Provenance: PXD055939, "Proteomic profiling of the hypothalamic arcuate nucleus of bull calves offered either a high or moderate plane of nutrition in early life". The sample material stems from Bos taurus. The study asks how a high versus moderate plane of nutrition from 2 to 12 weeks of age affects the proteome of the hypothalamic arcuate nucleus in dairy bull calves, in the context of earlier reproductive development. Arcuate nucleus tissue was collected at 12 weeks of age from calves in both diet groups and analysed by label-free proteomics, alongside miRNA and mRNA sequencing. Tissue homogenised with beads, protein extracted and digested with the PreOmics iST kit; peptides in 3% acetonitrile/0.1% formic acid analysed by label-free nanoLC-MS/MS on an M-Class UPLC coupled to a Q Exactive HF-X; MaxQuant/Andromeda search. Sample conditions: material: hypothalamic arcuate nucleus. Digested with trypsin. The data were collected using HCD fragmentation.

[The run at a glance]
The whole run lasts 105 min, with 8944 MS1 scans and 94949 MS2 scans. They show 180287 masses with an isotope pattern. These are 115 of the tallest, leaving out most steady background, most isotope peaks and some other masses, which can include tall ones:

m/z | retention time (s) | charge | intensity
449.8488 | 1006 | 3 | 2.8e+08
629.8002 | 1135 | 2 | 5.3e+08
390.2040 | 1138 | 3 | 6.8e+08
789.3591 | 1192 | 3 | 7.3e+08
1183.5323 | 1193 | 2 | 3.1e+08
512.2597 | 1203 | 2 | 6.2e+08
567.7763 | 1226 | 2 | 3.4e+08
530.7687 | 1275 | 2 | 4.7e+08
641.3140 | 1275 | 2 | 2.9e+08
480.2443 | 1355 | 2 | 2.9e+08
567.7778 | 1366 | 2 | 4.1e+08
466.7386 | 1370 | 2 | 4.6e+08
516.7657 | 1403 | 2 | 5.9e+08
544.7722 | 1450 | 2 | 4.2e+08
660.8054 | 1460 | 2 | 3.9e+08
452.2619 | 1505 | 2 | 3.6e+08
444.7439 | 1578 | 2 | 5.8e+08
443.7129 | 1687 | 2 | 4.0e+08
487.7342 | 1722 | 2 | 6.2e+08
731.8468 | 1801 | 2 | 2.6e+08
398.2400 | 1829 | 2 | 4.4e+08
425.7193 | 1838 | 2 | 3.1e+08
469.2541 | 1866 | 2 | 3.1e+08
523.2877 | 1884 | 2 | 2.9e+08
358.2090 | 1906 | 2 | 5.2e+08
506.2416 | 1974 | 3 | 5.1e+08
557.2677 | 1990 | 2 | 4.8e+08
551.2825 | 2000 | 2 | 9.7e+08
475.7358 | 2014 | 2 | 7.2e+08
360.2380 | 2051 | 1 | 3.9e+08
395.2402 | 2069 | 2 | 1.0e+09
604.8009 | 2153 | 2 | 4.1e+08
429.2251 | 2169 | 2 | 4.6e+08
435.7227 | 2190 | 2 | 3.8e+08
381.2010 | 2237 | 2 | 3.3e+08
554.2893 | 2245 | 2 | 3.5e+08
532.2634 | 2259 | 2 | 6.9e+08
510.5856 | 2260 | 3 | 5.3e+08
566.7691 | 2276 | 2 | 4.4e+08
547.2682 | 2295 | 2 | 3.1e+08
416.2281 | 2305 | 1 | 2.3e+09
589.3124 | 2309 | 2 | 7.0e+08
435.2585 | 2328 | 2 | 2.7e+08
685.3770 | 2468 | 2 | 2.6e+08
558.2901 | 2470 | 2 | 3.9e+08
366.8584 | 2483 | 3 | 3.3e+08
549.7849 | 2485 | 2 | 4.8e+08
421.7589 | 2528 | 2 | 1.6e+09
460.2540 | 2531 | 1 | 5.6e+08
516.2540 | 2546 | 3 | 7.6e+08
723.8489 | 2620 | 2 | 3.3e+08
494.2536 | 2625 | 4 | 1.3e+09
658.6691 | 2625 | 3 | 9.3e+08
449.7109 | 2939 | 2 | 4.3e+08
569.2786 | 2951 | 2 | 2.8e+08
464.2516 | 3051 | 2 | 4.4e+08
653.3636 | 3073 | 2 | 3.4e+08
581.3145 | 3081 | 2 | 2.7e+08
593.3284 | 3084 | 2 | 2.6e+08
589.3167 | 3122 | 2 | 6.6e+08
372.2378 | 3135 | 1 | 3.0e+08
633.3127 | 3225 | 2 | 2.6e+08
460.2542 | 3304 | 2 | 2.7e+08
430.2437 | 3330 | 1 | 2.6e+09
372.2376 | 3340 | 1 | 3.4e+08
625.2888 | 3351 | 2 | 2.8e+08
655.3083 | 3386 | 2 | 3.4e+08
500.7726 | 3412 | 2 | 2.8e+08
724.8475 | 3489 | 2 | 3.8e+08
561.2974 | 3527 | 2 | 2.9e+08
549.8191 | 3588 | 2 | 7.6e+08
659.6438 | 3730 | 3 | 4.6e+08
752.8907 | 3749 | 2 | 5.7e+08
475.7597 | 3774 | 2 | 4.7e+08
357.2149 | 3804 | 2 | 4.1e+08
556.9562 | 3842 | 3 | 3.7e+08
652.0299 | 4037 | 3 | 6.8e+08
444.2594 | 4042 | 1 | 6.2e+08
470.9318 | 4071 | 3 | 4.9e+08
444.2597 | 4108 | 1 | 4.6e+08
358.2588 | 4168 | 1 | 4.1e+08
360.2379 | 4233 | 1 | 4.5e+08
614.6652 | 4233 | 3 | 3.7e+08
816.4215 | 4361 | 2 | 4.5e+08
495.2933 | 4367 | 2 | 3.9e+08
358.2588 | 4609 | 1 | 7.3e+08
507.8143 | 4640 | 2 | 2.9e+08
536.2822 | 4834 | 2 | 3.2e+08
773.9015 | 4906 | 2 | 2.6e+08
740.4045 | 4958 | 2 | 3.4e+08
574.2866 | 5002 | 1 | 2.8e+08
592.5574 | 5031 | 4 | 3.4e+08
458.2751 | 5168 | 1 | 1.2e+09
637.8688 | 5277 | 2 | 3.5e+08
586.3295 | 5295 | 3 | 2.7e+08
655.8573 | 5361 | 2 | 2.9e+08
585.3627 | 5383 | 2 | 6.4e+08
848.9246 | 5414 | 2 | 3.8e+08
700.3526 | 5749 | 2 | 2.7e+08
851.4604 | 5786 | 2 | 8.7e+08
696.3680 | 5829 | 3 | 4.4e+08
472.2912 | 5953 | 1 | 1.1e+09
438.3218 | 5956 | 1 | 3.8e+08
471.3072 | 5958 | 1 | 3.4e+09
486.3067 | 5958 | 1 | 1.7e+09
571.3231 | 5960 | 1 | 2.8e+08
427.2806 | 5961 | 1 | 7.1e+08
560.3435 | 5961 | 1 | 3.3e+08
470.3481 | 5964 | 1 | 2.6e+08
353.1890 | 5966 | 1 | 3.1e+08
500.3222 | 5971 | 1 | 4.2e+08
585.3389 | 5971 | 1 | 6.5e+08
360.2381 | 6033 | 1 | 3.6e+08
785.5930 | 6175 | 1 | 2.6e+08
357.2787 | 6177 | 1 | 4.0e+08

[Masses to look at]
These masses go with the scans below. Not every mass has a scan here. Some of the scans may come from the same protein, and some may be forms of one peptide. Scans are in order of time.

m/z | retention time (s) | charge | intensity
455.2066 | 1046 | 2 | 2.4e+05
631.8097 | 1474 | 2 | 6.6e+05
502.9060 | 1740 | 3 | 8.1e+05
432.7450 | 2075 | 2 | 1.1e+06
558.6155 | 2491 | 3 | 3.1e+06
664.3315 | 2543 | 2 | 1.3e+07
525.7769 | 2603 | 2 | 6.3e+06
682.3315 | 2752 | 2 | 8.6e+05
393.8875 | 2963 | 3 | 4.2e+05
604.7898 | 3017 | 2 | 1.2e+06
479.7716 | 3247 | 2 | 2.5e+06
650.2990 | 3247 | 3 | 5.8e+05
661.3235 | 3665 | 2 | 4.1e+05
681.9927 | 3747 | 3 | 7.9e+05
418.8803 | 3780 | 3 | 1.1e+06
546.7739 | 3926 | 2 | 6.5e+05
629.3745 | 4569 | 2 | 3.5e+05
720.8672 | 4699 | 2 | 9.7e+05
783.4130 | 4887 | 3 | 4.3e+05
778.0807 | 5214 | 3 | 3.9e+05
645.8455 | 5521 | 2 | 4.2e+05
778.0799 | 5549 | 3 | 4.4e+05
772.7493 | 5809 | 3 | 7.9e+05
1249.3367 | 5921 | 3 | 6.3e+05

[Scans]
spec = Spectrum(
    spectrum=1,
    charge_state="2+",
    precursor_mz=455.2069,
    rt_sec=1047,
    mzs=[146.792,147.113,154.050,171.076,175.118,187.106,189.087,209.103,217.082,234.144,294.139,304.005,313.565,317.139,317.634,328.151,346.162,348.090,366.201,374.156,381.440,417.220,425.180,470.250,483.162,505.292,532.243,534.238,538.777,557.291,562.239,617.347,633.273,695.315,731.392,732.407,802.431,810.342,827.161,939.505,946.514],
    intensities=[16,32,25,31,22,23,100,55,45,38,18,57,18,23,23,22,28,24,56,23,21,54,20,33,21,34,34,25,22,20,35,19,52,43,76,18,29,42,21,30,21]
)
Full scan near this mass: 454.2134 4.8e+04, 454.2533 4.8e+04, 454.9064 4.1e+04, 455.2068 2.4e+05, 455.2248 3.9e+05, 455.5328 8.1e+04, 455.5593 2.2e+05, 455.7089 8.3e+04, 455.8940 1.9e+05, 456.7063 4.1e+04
Match: VDYDGQGR, probable
Source protein: Teneurin-3 (TENM3, A0A3Q1LVP8)
Labelled peaks:
| m/z | ion |
|---|---|
| 175.118 | y_1 |
| 417.220 | y_4 |
| 532.243 | y_5 |
| 695.315 | y_6 |
| 810.342 | y_7 |
| 187.106 | a_2 |
Likely interfering peptide: SEAHHAPEASLSK [z=3] - y_1 147.113, b_2 217.082, y_2 234.144, b_4 425.180, b_5 562.239, b_6 633.273, y_7 731.392, y_8 802.431

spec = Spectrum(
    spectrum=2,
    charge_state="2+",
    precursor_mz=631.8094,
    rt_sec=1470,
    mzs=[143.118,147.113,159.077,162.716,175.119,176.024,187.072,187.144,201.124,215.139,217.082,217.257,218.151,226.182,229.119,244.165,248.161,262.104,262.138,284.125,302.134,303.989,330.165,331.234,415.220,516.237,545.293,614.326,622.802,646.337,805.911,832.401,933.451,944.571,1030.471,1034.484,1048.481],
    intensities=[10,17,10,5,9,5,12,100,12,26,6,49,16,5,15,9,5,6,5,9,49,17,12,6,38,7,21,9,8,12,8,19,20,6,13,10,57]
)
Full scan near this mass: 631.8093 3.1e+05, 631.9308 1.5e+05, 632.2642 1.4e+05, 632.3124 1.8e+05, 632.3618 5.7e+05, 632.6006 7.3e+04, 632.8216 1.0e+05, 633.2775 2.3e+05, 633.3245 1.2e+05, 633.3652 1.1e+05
Match: TLDTGETPAETK, secure
Source protein: CCR4-NOT transcription complex subunit 11 (CNOT11, E1BHL0)
Labelled peaks:
| m/z | ion |
|---|---|
| 147.113 | y_1 |
| 248.161 | y_2 |
| 545.293 | y_5 |
| 646.337 | y_6 |
| 832.401 | y_8 |
| 933.451 | y_9 |
| 1048.481 | y_10 |
| 215.139 | b_2 |
| 330.165 | b_3 |
| 1030.471 | y_10-H2O |
| 187.144 | a_2 |
| 622.802 | p-H2O(2+) |
| 159.077 | internal TG |
| 187.072 | internal GE |
| 201.124 | internal LD-CO |
| 217.082 | internal DT |
| 229.119 | internal LD |
| 284.125 | internal AET-H2O |
| 302.134 | internal AET |

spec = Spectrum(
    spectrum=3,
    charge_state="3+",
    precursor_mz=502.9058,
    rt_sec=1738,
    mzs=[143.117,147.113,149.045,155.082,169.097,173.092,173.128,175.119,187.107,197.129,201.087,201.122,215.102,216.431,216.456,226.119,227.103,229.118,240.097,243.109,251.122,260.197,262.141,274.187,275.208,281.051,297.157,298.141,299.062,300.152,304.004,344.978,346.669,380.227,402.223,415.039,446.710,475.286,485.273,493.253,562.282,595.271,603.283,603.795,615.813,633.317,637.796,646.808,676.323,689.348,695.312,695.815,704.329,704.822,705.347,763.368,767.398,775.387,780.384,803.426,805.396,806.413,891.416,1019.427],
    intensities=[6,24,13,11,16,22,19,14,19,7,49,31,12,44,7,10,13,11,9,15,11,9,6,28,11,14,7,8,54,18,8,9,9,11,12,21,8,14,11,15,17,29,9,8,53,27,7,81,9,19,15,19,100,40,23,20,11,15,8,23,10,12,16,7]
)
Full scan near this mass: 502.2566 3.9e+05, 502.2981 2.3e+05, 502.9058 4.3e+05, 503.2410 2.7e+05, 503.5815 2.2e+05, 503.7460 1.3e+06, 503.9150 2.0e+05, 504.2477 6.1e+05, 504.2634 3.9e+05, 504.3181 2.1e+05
Match: VDSSDEDRISEVR, secure
Source protein: Synaptojanin-1 (SYNJ1, O18964)
Labelled peaks:
| m/z | ion |
|---|---|
| 175.119 | y_1 |
| 274.187 | y_2 |
| 380.227 | y_6(2+) |
| 646.808 | y_11(2+) |
| 704.329 | y_12(2+) |
| 215.102 | b_2 |
| 493.253 | y_8-H2O(2+) |
| 637.796 | y_11-H2O(2+) |
| 695.312 | y_12-H2O(2+) |
| 695.815 | y_12-NH3(2+) |
| 187.107 | a_2 |

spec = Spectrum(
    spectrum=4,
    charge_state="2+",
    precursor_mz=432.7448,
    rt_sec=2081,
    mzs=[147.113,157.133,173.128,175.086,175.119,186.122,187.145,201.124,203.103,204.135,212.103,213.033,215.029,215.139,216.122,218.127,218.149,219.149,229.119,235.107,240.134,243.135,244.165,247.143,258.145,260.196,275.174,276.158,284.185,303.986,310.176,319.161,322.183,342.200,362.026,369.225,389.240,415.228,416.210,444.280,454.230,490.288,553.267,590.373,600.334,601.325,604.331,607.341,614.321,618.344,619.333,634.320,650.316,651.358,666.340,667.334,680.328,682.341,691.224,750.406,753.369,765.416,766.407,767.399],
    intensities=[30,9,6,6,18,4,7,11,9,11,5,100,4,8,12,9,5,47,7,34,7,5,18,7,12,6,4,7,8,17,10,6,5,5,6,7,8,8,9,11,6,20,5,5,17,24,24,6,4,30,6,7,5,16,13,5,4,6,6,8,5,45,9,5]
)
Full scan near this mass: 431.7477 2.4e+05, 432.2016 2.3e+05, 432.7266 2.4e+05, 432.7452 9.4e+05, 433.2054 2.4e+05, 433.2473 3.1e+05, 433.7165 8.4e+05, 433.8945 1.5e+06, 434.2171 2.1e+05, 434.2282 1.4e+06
Match: VFQTLEK, secure
Source protein: Complement C5 (C5, F1MY85)
Labelled peaks:
| m/z | ion |
|---|---|
| 147.113 | y_1 |
| 276.158 | y_2 |
| 389.240 | y_3 |
| 490.288 | y_4 |
| 618.344 | y_5 |
| 765.416 | y_6 |
| 247.143 | b_2 |
| 258.145 | y_2-H2O |
| 600.334 | y_5-H2O |
| 601.325 | y_5-NH3 |
| 219.149 | a_2 |

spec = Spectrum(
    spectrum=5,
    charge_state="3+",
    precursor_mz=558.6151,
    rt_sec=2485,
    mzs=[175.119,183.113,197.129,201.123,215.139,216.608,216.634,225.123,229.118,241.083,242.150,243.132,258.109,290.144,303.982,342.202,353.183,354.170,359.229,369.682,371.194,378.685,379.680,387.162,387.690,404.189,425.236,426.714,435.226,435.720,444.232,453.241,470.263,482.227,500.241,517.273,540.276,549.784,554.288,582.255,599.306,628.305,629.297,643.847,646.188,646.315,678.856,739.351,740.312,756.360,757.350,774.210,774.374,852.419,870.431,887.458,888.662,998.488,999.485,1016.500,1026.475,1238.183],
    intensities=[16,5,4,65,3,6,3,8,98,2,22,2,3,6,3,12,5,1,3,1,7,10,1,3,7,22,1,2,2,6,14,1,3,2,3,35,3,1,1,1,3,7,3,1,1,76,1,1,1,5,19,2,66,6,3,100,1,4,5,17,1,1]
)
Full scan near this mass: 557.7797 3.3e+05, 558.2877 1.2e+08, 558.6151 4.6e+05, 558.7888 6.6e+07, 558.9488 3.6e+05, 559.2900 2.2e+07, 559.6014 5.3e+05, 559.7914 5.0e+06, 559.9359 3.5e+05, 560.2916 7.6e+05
Match: not identified
Some peaks fit a peptide that may have been co-isolated: VELQELNDR [z=2] - y_1 175.119, b_2 229.118, y_2 290.144, b_3 342.202, y_3 404.189, b_4 470.263, y_4 517.273, b_5 599.306, y_5 646.315, y_6 774.374, y_7 887.458, y_8 1016.500

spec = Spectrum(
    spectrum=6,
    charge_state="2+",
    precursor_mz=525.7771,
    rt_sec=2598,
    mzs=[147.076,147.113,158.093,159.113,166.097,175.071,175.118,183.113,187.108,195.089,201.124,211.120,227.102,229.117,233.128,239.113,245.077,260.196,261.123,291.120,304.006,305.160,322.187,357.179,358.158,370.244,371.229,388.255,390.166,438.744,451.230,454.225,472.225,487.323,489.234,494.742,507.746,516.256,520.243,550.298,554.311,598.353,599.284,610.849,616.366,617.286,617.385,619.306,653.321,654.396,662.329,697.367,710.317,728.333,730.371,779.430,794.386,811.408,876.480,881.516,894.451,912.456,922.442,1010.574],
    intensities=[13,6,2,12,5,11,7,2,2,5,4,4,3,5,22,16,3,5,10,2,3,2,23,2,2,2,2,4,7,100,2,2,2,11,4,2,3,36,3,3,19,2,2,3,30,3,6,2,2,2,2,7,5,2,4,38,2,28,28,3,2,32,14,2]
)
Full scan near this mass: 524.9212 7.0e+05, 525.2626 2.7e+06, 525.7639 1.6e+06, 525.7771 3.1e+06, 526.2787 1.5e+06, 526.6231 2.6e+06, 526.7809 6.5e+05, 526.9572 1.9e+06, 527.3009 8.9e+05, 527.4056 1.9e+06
Match: SSPYEVQLK, secure
Source protein: Ubiquitin-like protein ISG15 (ISG15, O02741)
Labelled peaks:
| m/z | ion |
|---|---|
| 147.113 | y_1 |
| 260.196 | y_2 |
| 388.255 | y_3 |
| 487.323 | y_4 |
| 616.366 | y_5 |
| 779.430 | y_6 |
| 876.480 | y_7 |
| 438.744 | y_7(2+) |
| 175.071 | b_2 |
| 370.244 | y_3-H2O |
| 371.229 | y_3-NH3 |
| 598.353 | y_5-H2O |
| 147.076 | a_2 |
| 201.124 | internal EV-CO |
| 229.117 | internal EV |
| 233.128 | internal PY-CO |
| 261.123 | internal PY |
| 357.179 | internal EVQ |
| 390.166 | internal PYE |
| 489.234 | internal PYEV |
| 520.243 | internal YEVQ |
| 730.371 | internal PYEVQL |
Likely interfering peptide: HTNFVEFR [z=2] - y_1 175.118, b_2 239.113, y_2 322.187, y_3 451.230, y_4 550.298, y_5 697.367, b_6 728.333, y_6 811.408, y_7 912.456

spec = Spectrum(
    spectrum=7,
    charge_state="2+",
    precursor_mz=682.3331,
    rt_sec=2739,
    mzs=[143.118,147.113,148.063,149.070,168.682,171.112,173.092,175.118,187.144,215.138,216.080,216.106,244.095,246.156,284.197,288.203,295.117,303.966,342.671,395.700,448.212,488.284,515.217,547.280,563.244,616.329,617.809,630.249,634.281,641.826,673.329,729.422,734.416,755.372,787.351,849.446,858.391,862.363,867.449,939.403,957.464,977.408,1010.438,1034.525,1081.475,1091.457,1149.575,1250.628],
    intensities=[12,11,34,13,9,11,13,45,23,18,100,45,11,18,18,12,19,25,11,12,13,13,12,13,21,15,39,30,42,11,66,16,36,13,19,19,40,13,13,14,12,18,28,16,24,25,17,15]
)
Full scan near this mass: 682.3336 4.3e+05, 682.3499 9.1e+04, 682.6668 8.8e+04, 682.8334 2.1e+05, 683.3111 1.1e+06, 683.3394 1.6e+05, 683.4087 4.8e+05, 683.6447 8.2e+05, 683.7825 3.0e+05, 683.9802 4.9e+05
Match: ERNDDFVEIAR, secure
Source protein: a variant or close relative of Synaptojanin-1 (SYNJ1, O18964)
Labelled peaks:
| m/z | ion |
|---|---|
| 175.118 | y_1 |
| 246.156 | y_2 |
| 488.284 | y_4 |
| 734.416 | y_6 |
| 849.446 | y_7 |
| 617.809 | y_10(2+) |
| 515.217 | b_4 |
| 630.249 | b_5 |
| 673.329 | p-H2O(2+) |
Likely interfering peptide: GDRSEELAVNDDLADSDAR [z=3] - y_4 448.212, y_5 563.244, y_6 634.281, b_8 858.391, b_9 957.464, y_10 1091.457

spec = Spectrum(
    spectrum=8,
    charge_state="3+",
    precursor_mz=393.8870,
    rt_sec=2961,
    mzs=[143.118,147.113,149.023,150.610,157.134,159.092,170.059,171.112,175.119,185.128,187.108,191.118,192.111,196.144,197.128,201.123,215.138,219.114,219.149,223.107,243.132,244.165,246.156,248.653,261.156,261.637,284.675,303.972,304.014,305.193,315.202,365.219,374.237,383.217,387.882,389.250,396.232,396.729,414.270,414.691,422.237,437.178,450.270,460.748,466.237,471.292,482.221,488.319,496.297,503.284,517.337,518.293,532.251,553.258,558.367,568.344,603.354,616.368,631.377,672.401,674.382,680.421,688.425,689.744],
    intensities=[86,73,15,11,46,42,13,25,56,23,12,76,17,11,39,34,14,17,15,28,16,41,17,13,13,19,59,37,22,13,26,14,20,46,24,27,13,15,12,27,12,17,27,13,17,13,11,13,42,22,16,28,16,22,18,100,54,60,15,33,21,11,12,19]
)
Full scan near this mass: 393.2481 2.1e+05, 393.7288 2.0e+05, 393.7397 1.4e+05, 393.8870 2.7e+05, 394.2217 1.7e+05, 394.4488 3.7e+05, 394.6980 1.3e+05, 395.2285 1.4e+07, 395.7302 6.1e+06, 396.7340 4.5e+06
Match: QLEEALLHAR, secure
Source protein: Cingulin like 1 (CGNL1, G5E5V6)
Labelled peaks:
| m/z | ion |
|---|---|
| 175.119 | y_1 |
| 246.156 | y_2 |
| 383.217 | y_3 |
| 192.111 | y_3(2+) |
| 496.297 | y_4 |
| 248.653 | y_4(2+) |
| 305.193 | y_5(2+) |
| 680.421 | y_6 |
| 396.232 | y_7-H2O(2+) |
| 460.748 | y_8-H2O(2+) |
| 482.221 | b_4-H2O |
| 553.258 | b_5-H2O |
| 387.882 | p-H2O(3+) |

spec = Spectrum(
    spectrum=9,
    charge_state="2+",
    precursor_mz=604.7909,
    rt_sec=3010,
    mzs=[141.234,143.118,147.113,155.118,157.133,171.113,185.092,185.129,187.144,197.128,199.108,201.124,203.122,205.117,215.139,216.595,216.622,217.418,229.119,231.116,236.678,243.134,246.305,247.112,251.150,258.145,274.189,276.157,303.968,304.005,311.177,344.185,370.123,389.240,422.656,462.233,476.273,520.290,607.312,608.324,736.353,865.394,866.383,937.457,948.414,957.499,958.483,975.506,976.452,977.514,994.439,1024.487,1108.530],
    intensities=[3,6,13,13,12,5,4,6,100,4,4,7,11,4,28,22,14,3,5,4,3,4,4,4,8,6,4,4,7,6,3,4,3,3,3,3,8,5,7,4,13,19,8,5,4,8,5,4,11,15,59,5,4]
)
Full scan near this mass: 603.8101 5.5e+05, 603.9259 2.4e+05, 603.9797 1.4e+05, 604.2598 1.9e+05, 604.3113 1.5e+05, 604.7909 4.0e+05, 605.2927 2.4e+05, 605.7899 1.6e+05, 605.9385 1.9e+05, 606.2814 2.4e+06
Match: TLEEEMSLEK, secure
Source protein: Synaptojanin-1 (SYNJ1, O18964)
Labelled peaks:
| m/z | ion |
|---|---|
| 147.113 | y_1 |
| 276.157 | y_2 |
| 389.240 | y_3 |
| 476.273 | y_4 |
| 607.312 | y_5 |
| 736.353 | y_6 |
| 865.394 | y_7 |
| 994.439 | y_8 |
| 215.139 | b_2 |
| 344.185 | b_3 |
| 258.145 | y_2-H2O |
| 197.128 | b_2-H2O |
| 187.144 | a_2 |
| 201.124 | internal SL |
| 243.134 | internal LE |

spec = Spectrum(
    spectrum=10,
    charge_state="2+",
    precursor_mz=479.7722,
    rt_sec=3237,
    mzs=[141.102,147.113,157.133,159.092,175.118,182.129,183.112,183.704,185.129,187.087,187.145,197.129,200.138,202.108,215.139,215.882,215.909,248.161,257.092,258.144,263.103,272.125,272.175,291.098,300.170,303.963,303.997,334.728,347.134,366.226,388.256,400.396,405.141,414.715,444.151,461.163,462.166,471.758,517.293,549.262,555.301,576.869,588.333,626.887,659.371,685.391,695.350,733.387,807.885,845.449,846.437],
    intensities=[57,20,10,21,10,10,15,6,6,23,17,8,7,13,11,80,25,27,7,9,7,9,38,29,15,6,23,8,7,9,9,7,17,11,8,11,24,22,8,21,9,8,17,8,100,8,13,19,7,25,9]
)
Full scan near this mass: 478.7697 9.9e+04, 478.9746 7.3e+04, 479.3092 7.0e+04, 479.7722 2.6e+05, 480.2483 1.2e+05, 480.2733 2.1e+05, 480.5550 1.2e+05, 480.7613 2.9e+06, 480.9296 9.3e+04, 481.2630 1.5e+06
Match: LWAAELQK, secure
Source protein: Synaptojanin-1 (SYNJ1, O18964)
Labelled peaks:
| m/z | ion |
|---|---|
| 147.113 | y_1 |
| 388.256 | y_3 |
| 517.293 | y_4 |
| 588.333 | y_5 |
| 659.371 | y_6 |
| 845.449 | y_7 |
| 300.170 | b_2 |
| 258.144 | y_2-NH3 |
| 414.715 | y_7-NH3(2+) |
| 272.175 | a_2 |
| 272.125 | internal AAE |
| 159.092 | Imm-W |

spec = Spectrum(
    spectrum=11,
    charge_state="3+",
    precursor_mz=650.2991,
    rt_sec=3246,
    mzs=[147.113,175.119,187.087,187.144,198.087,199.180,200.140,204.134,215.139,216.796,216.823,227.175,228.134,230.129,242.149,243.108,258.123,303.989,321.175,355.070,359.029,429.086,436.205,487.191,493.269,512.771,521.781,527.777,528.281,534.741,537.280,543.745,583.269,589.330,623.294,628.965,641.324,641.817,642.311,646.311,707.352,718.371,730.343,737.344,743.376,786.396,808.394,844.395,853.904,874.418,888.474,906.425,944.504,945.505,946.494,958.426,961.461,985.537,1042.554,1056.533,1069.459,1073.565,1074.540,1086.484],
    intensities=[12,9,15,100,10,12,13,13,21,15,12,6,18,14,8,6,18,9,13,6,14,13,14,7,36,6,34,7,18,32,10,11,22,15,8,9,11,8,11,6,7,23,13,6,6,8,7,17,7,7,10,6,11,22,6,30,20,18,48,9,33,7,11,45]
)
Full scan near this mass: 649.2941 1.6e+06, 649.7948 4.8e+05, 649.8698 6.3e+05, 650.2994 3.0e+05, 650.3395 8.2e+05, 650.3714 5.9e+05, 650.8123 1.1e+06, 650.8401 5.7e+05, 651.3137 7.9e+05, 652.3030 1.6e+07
Match: M(+15.99)DDSALQLNHTANEFAR, probable
Source protein: Sorting nexin (SNX18, A4IFN6)
Labelled peaks:
| m/z | ion |
|---|---|
| 175.119 | y_1 |
| 707.352 | y_6 |
| 808.394 | y_7 |
| 786.396 | y_14(2+) |
| 641.817 | y_11-H2O(2+) |
| 642.311 | y_11-NH3(2+) |
| 628.965 | p-CH4SO(3+) |
Likely interfering peptide: AWGPGLETGQVGK [z=2] - y_1 147.113, y_2 204.134, b_2 258.123, y_6 589.330, y_7 718.371, y_9 888.474, y_10 985.537, y_11 1042.554

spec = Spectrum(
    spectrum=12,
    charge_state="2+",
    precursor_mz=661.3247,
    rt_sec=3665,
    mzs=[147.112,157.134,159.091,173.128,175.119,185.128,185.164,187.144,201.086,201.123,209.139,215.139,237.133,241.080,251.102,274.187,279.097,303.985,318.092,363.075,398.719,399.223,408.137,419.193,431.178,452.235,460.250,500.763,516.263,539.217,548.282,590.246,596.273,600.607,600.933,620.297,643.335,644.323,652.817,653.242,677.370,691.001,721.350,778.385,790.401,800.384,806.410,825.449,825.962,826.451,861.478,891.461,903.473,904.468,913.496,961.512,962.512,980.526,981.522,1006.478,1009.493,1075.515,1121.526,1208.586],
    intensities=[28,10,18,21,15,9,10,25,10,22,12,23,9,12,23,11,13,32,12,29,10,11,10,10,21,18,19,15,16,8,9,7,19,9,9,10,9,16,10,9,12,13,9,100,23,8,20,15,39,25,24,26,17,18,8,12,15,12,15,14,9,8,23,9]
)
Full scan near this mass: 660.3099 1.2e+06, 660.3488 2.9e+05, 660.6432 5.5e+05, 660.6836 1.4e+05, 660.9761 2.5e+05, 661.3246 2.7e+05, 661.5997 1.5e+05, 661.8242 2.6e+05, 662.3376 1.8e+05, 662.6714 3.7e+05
Match: LSDDIGNFGEVR, secure
Source protein: Transporter (SLC6A9, A4IFH2)
Labelled peaks:
| m/z | ion |
|---|---|
| 175.119 | y_1 |
| 274.187 | y_2 |
| 460.250 | y_4 |
| 778.385 | y_7 |
| 891.461 | y_8 |
| 1121.526 | y_10 |
| 201.123 | b_2 |
| 431.178 | b_4 |
| 596.273 | y_11-NH3(2+) |
| 173.128 | a_2 |
| 652.817 | p-NH3(2+) |
| 318.092 | internal SDD |

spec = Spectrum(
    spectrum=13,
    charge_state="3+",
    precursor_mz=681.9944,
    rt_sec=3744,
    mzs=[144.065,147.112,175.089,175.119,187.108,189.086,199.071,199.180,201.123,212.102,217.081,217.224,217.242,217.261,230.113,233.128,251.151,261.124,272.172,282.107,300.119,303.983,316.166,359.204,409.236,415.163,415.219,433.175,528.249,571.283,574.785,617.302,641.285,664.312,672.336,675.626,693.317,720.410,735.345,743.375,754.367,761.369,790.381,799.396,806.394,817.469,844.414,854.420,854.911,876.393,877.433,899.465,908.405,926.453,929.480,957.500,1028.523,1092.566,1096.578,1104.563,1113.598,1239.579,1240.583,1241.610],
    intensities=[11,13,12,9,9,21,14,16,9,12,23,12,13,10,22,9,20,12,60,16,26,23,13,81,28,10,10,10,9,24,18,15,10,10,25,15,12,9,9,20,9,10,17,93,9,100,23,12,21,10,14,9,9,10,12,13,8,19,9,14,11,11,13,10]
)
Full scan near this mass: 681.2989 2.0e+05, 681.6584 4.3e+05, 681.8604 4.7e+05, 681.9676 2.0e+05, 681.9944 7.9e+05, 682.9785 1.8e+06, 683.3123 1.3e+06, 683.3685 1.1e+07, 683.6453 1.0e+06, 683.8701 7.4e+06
Match: DTTQPC(+57.02)VHFLTATPDPSR picked at isotope +1, secure
Source protein: Secernin-2 (SCRN2, F1N3R0)
Labelled peaks:
| m/z | ion |
|---|---|
| 175.119 | y_1 |
| 359.204 | y_3 |
| 571.283 | y_5 |
| 672.336 | y_6 |
| 743.375 | y_7 |
| 844.414 | y_8 |
| 957.500 | y_9 |
| 1104.563 | y_10 |
| 1241.610 | y_11 |
| 799.396 | y_14(2+) |
| 217.081 | b_2 |
| 790.381 | y_14-H2O(2+) |
| 854.420 | y_15-H2O(2+) |
| 854.911 | y_15-NH3(2+) |
| 199.071 | b_2-H2O |
| 300.119 | b_3-H2O |
| 189.086 | a_2 |
| 641.285 | internal PC(+57.02)VHF |
| 754.367 | internal PC(+57.02)VHFL |

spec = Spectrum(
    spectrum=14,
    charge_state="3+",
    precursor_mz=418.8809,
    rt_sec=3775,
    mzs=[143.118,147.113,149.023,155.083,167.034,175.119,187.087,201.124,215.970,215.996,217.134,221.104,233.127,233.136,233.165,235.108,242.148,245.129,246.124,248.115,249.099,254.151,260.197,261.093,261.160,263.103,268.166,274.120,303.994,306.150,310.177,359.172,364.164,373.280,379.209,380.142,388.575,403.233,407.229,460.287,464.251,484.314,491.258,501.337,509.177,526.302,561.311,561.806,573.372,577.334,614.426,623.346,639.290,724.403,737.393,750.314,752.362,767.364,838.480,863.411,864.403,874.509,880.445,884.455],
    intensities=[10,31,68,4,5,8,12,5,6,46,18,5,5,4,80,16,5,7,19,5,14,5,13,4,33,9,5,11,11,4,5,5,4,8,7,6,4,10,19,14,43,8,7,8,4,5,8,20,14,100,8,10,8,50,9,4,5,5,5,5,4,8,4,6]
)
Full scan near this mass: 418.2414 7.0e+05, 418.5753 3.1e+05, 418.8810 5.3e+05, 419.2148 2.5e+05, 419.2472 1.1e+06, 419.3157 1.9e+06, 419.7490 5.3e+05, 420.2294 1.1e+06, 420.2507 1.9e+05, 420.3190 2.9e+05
Match: SWPFNPHEIK, probable
Source protein: RNASET2 protein (RNASET2, Q0III8)
Labelled peaks:
| m/z | ion |
|---|---|
| 147.113 | y_1 |
| 260.197 | y_2 |
| 526.302 | y_4 |
| 623.346 | y_5 |
| 737.393 | y_6 |
| 884.455 | y_7 |
| 491.258 | y_8(2+) |
| 274.120 | b_2 |
| 246.124 | a_2 |

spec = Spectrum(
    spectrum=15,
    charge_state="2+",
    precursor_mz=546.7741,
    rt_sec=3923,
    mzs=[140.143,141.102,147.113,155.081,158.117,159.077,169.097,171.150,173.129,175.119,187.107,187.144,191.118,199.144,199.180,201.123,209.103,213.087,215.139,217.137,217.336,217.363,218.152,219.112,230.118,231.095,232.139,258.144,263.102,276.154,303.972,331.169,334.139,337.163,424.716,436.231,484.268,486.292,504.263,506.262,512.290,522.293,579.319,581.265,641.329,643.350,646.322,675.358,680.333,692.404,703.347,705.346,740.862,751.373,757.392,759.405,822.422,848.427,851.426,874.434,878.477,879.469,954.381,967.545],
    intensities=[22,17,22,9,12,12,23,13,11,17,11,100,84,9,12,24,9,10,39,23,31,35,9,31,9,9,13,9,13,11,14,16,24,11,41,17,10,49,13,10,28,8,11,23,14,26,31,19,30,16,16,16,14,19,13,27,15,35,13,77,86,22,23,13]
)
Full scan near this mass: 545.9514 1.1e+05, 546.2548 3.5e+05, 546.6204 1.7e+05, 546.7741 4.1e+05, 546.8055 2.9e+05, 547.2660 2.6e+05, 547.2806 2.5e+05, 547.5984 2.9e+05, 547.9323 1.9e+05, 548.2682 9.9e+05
Match: AFDIC(+57.02)PLEK, secure
Source protein: Complement C5 (C5, F1MY85)
Labelled peaks:
| m/z | ion |
|---|---|
| 147.113 | y_1 |
| 276.154 | y_2 |
| 486.292 | y_4 |
| 646.322 | y_5 |
| 759.405 | y_6 |
| 874.434 | y_7 |
| 219.112 | b_2 |
| 334.139 | b_3 |
| 258.144 | y_2-H2O |
| 191.118 | a_2 |
Likely interfering peptide: AHQVVEDGYEFFAK [z=3] - b_2 209.103, y_2 218.152, b_3 337.163, b_4 436.231, y_4 512.290, y_5 641.329

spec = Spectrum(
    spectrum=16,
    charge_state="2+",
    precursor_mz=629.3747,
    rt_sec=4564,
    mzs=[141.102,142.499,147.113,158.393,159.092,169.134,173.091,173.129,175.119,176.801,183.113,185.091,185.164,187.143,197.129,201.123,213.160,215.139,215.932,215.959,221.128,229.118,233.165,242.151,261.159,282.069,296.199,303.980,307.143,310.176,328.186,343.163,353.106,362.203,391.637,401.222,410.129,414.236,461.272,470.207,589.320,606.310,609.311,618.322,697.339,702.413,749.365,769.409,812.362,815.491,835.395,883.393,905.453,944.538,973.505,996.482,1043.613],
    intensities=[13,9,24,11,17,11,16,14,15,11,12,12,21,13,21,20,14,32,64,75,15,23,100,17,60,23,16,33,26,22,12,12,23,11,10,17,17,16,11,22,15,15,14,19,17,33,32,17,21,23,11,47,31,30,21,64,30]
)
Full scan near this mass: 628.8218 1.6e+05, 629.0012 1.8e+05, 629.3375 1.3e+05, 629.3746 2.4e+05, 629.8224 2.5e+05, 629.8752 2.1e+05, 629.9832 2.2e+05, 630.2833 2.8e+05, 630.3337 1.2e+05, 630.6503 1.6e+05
Match: LTVELLQVTNK, secure
Source protein: Choline transporter-like protein 3 (SLC44A3, A5PK40)
Labelled peaks:
| m/z | ion |
|---|---|
| 147.113 | y_1 |
| 261.159 | y_2 |
| 362.203 | y_3 |
| 461.272 | y_4 |
| 702.413 | y_6 |
| 815.491 | y_7 |
| 944.538 | y_8 |
| 1043.613 | y_9 |
| 215.139 | b_2 |
| 197.129 | b_2-H2O |
| 296.199 | b_3-H2O |
| 187.143 | a_2 |
Likely interfering peptide: FLLADNLYC(+57.02)K [z=2] - y_2 307.143, y_3 470.207, y_6 812.362, y_7 883.393, y_8 996.482

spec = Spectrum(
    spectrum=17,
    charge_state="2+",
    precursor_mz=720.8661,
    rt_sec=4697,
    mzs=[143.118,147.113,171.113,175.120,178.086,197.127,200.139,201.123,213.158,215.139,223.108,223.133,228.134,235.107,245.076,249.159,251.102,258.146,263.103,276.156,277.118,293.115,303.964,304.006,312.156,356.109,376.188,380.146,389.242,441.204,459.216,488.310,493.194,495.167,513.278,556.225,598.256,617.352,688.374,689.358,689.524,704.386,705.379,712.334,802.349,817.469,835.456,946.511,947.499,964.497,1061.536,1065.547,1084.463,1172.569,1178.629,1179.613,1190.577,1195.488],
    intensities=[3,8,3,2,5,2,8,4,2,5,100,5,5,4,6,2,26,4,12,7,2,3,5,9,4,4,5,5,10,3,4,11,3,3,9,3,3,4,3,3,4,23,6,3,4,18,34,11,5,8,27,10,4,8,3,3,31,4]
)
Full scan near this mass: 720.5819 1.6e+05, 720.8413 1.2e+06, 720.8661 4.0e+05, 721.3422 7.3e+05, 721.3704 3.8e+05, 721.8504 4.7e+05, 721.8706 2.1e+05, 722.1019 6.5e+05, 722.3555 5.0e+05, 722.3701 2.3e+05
Match: FDLTEPSYELVK, secure
Source protein: Teneurin-3 (TENM3, A0A3Q1LVP8)
Labelled peaks:
| m/z | ion |
|---|---|
| 147.113 | y_1 |
| 488.310 | y_4 |
| 835.456 | y_7 |
| 964.497 | y_8 |
| 1065.547 | y_9 |
| 1178.629 | y_10 |
| 263.103 | b_2 |
| 376.188 | b_3 |
| 235.107 | a_2 |

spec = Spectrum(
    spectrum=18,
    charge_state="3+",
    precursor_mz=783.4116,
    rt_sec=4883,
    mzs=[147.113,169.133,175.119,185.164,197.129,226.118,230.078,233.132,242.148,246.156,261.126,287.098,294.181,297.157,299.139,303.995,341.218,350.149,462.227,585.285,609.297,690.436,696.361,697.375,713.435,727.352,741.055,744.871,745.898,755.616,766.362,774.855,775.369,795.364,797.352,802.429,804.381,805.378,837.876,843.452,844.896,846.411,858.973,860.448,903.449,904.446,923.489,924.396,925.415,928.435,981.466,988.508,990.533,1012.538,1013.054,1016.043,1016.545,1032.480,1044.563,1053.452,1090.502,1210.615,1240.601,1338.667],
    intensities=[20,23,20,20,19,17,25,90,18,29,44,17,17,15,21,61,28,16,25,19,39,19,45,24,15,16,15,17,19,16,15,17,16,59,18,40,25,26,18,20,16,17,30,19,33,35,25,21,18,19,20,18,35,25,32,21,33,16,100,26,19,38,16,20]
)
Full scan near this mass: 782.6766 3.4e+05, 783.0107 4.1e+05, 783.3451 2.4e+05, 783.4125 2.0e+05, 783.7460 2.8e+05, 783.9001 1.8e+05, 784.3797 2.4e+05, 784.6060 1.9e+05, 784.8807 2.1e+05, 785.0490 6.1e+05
Match: M(+15.99)LGGQEILVPLRDSM(+15.99)TVSELK, probable
Source protein: Ubiquitin-like protein ISG15 (ISG15, O02741)
Labelled peaks:
| m/z | ion |
|---|---|
| 147.113 | y_1 |
| 696.361 | y_12(2+) |
| 745.898 | y_13(2+) |
| 802.429 | y_14(2+) |
| 858.973 | y_15(2+) |
| 923.489 | y_16(2+) |
| 1016.043 | y_18(2+) |
| 1044.563 | y_19(2+) |
| 261.126 | b_2 |
| 197.129 | b_2-CH4SO |
| 727.352 | b_7-H2O |
| 233.132 | a_2 |
| 1016.545 | y_18(2+) 13C |
Likely interfering peptide: AFVHWYVGEGM(+15.99)EEGEFSEAR [z=3] - y_1 175.119, y_2 246.156, y_4 462.227, y_5 609.297, y_7 795.364, b_6 804.381, b_7 903.449, y_9 1053.452

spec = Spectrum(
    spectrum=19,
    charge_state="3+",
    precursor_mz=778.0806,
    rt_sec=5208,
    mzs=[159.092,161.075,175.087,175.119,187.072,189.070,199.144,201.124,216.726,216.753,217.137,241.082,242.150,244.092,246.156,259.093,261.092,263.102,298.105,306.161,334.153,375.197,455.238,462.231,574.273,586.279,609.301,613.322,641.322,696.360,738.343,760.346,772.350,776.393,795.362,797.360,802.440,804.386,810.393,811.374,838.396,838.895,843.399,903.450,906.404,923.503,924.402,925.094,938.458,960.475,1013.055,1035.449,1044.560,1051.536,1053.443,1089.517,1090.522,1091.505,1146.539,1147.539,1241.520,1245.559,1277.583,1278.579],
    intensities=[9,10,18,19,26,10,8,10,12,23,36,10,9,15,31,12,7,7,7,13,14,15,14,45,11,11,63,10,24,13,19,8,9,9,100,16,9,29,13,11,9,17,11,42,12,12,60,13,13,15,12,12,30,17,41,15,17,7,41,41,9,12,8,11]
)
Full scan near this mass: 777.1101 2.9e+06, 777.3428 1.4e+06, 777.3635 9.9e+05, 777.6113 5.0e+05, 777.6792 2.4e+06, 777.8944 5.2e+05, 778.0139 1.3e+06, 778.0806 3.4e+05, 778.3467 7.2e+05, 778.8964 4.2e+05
Relative to scan 18, the neutral mass is about 15.99 Da lighter. The peaks in common include that scan's y_12(2+), y_14(2+), y_16(2+) and y_19(2+).
Match: MLGGQEILVPLRDSM(+15.99)TVSELK, uncertain
Source protein: Ubiquitin-like protein ISG15 (ISG15, O02741), if the peptide is right
Labelled peaks:
| m/z | ion |
|---|---|
| 696.360 | y_12(2+) |
| 802.440 | y_14(2+) |
| 923.503 | y_16(2+) |
| 1044.560 | y_19(2+) |
| 217.137 | a_2 |
Likely interfering peptide: AFVHWYVGEGMEEGEFSEAR [z=3] - y_1 175.119, y_2 246.156, y_3 375.197, b_4 455.238, y_4 462.231, y_5 609.301, b_5 641.322, y_6 738.343, y_7 795.362, b_6 804.386, b_7 903.450, y_8 924.402, b_8 960.475, y_9 1053.443, b_9 1089.517, b_10 1146.539, b_11 1277.583

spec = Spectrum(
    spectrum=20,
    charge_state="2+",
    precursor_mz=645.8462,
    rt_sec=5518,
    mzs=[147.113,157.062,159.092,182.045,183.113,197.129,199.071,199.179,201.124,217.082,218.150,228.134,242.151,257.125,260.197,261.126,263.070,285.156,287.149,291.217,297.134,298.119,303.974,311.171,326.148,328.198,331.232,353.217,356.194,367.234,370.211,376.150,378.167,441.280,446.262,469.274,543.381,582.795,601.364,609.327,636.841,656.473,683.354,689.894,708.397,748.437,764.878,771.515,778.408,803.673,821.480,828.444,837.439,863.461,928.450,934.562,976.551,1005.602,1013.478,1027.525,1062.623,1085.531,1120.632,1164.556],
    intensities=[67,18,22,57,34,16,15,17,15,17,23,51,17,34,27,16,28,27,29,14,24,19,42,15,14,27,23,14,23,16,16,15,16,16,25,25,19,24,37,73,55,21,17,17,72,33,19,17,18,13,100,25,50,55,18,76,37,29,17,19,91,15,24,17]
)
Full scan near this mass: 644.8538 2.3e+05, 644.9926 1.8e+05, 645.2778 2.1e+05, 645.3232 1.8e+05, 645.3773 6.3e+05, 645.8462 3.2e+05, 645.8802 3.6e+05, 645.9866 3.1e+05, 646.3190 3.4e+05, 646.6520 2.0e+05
Match: QWIDFGGNLIK, secure
Source protein: RNA binding motif protein 12B (RBM12B, A0ABI0NWG1)
Labelled peaks:
| m/z | ion |
|---|---|
| 147.113 | y_1 |
| 260.197 | y_2 |
| 601.364 | y_6 |
| 748.437 | y_7 |
| 863.461 | y_8 |
| 976.551 | y_9 |
| 297.134 | b_2-H2O |
| 298.119 | b_2-NH3 |
| 1013.478 | b_9-H2O |
| 287.149 | a_2 |
| 636.841 | p-H2O(2+) |
| 159.092 | Imm-W |
Likely interfering peptide: GAVGALLVYDIAK [z=2] - y_2 218.150, b_3 228.134, b_4 285.156, y_3 331.232, b_5 356.194, y_4 446.262, b_6 469.274, y_5 609.327, y_6 708.397, y_7 821.480, y_8 934.562, y_9 1005.602, y_10 1062.623

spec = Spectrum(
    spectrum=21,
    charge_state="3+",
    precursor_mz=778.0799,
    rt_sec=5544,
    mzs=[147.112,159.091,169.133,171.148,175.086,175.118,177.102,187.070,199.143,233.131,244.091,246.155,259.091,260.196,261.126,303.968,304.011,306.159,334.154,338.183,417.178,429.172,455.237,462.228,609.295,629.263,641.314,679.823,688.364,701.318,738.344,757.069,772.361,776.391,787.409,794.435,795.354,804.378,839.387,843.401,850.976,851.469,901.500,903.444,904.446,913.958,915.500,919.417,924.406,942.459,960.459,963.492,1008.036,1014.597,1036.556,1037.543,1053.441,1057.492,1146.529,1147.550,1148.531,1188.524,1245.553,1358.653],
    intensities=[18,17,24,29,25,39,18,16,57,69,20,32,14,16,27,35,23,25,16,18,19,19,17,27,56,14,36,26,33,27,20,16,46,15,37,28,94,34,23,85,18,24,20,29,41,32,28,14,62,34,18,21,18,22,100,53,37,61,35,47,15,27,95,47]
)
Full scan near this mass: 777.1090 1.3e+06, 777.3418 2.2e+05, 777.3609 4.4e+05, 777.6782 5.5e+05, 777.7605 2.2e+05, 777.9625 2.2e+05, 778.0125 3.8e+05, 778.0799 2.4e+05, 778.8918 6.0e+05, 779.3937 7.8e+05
Against scan 18, this peptide measures about 16.00 Da lighter. Shared peaks include that scan's b_2 and y_1. Shifted by that mass, divided by the ion's charge: that scan's y_12(2+) to 688.364, y_14(2+) to 794.435, y_15(2+) to 850.976, y_16(2+) to 915.500, y_18(2+) to 1008.036.
Match: M(+15.99)LGGQEILVPLRDSMTVSELK, probable
Source protein: Ubiquitin-like protein ISG15 (ISG15, O02741)
Labelled peaks:
| m/z | ion |
|---|---|
| 147.112 | y_1 |
| 260.196 | y_2 |
| 688.364 | y_12(2+) |
| 794.435 | y_14(2+) |
| 850.976 | y_15(2+) |
| 915.500 | y_16(2+) |
| 1008.036 | y_18(2+) |
| 1036.556 | y_19(2+) |
| 261.126 | b_2 |
| 1147.550 | y_10-H2O |
| 1037.543 | b_10-NH3 |
| 963.492 | b_18-H2O(2+) |
| 233.131 | a_2 |
Likely interfering peptide: AFVHWYVGEGMEEGEFSEAR [z=3] - y_1 175.118, y_2 246.155, b_4 455.237, y_4 462.228, y_5 609.295, b_5 641.314, y_7 795.354, b_6 804.378, b_7 903.444, y_8 924.406, y_9 1053.441, b_10 1146.529

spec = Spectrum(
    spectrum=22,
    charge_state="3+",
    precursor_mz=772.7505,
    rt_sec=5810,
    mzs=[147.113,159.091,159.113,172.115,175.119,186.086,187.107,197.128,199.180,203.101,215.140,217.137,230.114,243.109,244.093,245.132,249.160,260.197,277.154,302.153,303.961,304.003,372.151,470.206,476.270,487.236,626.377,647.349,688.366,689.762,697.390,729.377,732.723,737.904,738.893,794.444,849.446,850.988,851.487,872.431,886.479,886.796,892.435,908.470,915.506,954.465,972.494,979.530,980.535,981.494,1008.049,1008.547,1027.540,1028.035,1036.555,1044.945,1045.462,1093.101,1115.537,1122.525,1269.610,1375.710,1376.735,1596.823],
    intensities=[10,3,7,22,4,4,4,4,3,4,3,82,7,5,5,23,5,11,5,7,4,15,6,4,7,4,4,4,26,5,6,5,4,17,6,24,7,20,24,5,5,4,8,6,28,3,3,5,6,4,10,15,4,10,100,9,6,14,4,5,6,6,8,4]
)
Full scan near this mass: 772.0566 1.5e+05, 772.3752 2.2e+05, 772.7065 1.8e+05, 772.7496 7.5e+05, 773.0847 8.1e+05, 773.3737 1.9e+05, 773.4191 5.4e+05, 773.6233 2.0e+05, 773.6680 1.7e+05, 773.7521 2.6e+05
Compared with scan 21, this peptide measures about 15.99 Da lighter. The peaks in common include that scan's y_1, y_2, y_12(2+), y_14(2+), y_15(2+), y_16(2+), y_18(2+) and y_19(2+). Shifted by that mass: that scan's b_2 to 245.132.
Match: MLGGQEILVPLRDSMTVSELK, secure
Source protein: Ubiquitin-like protein ISG15 (ISG15, O02741)
Labelled peaks:
| m/z | ion |
|---|---|
| 147.113 | y_1 |
| 260.197 | y_2 |
| 476.270 | y_4 |
| 1375.710 | y_12 |
| 688.366 | y_12(2+) |
| 737.904 | y_13(2+) |
| 794.444 | y_14(2+) |
| 850.988 | y_15(2+) |
| 915.506 | y_16(2+) |
| 979.530 | y_17(2+) |
| 1008.049 | y_18(2+) |
| 1036.555 | y_19(2+) |
| 1093.101 | y_20(2+) |
| 245.132 | b_2 |
| 302.153 | b_3 |
| 487.236 | b_5 |
| 1027.540 | y_19-H2O(2+) |
| 1028.035 | y_19-NH3(2+) |
| 470.206 | b_5-NH3 |
| 217.137 | a_2 |
| 159.113 | internal VS-CO |
| 186.086 | internal GQ |
| 187.107 | internal VS |
| 197.128 | internal VP |
| 243.109 | internal GGQ |
| 372.151 | internal GGQE |
| 851.487 | y_15(2+) 13C |
| 1008.547 | y_18(2+) 13C |

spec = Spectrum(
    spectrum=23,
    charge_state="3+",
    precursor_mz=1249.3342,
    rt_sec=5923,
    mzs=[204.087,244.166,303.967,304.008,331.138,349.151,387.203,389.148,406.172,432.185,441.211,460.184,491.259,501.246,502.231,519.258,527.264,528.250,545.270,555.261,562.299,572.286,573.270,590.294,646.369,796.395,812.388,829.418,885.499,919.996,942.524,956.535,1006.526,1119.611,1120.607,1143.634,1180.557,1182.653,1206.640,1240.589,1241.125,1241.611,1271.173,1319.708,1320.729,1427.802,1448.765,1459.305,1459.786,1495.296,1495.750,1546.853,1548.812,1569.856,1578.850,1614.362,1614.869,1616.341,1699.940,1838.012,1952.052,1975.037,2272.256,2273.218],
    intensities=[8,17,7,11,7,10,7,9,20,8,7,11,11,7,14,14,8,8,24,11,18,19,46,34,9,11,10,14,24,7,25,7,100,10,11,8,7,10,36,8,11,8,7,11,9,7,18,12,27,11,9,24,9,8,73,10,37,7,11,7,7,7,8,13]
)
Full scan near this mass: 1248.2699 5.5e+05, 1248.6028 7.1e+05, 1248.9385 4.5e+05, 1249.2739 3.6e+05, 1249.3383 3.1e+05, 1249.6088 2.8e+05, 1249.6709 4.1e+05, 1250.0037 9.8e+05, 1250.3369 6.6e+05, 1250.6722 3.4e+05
Match: NSFGLAPAAPLQVHAPLSPTQTVEISLPLSTAGSVM(+15.99)K, probable
Source protein: AP complex subunit beta (AP1B1, A0AAA9T8P4)
Labelled peaks:
| m/z | ion |
|---|---|
| 796.395 | y_8 |
| 1006.526 | y_10 |
| 1119.611 | y_11 |
| 1206.640 | y_12 |
| 1319.708 | y_13 |
| 1448.765 | y_14 |
| 1975.037 | y_19 |
| 1459.305 | y_28(2+) |
| 1578.850 | y_31(2+) |
| 1614.362 | y_32(2+) |
| 349.151 | b_3 |
| 406.172 | b_4 |
| 519.258 | b_5 |
| 590.294 | b_6 |
| 829.418 | b_9 |
| 1569.856 | b_31(2+) |
| 942.524 | y_10-CH4SO |
| 1546.853 | y_31-CH4SO(2+) |
| 331.138 | b_3-H2O |
| 389.148 | b_4-NH3 |
| 501.246 | b_5-H2O |
| 502.231 | b_5-NH3 |
| 572.286 | b_6-H2O |
| 573.270 | b_6-NH3 |
| 812.388 | b_9-NH3 |
| 1952.052 | b_20-H2O |
| 491.259 | a_5 |
| 562.299 | a_6 |
| 646.369 | internal PLQVHA |
| 1120.607 | y_11 13C |
| 1614.869 | y_32(2+) 13C |

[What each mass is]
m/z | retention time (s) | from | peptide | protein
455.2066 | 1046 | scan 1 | VDYDGQGR | TENM3
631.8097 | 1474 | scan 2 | TLDTGETPAETK | CNOT11
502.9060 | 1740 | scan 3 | VDSSDEDRISEVR | SYNJ1
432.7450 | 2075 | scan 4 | VFQTLEK | Complement C5 (F1MY85)
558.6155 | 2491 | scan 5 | no label | -
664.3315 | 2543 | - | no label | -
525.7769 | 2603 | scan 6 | SSPYEVQLK | ISG15
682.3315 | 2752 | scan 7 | ERNDDFVEIAR | a variant or close relative of SYNJ1
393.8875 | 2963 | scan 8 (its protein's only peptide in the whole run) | QLEEALLHAR | CGNL1 (rests on one peptide)
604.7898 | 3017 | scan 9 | TLEEEMSLEK | SYNJ1
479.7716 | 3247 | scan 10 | LWAAELQK | SYNJ1
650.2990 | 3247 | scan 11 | M(+15.99)DDSALQLNHTANEFAR | SNX18
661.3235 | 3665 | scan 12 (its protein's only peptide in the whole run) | LSDDIGNFGEVR | SLC6A9 (rests on one peptide)
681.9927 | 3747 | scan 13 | DTTQPC(+57.02)VHFLTATPDPSR picked at isotope +1 | SCRN2
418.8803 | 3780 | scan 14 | SWPFNPHEIK | RNASET2
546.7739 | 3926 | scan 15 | AFDIC(+57.02)PLEK | Complement C5 (F1MY85)
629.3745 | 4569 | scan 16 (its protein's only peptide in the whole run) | LTVELLQVTNK | SLC44A3 (rests on one peptide)
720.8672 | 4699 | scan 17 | FDLTEPSYELVK | TENM3
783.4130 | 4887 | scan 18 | M(+15.99)LGGQEILVPLRDSM(+15.99)TVSELK | ISG15
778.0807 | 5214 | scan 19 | MLGGQEILVPLRDSM(+15.99)TVSELK (uncertain) | ISG15, if the peptide is right
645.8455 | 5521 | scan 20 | QWIDFGGNLIK | RBM12B
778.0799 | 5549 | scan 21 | M(+15.99)LGGQEILVPLRDSMTVSELK | ISG15
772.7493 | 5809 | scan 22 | MLGGQEILVPLRDSMTVSELK | ISG15
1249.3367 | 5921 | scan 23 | NSFGLAPAAPLQVHAPLSPTQTVEISLPLSTAGSVM(+15.99)K | AP1B1

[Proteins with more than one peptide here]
- Scans 1 and 17: 2 peptides of Teneurin-3 (TENM3, A0A3Q1LVP8). These scans cover residues 1848-1855 and 2436-2447 of its 2706 residues.
- Scans 3, 7, 9 and 10: 4 peptides of Synaptojanin-1 (SYNJ1, O18964) or of its close relatives.
- Scans 4 and 15: 2 peptides of Complement C5 (C5, F1MY85). These scans cover residues 623-629 and 1155-1163 of its 1677 residues.
- Scans 6, 18, 21 and 22: 2 peptides of Ubiquitin-like protein ISG15 (ISG15, O02741). These scans cover residues 9-29 and 90-98 of its 154 residues. Scan 19 may belong here too.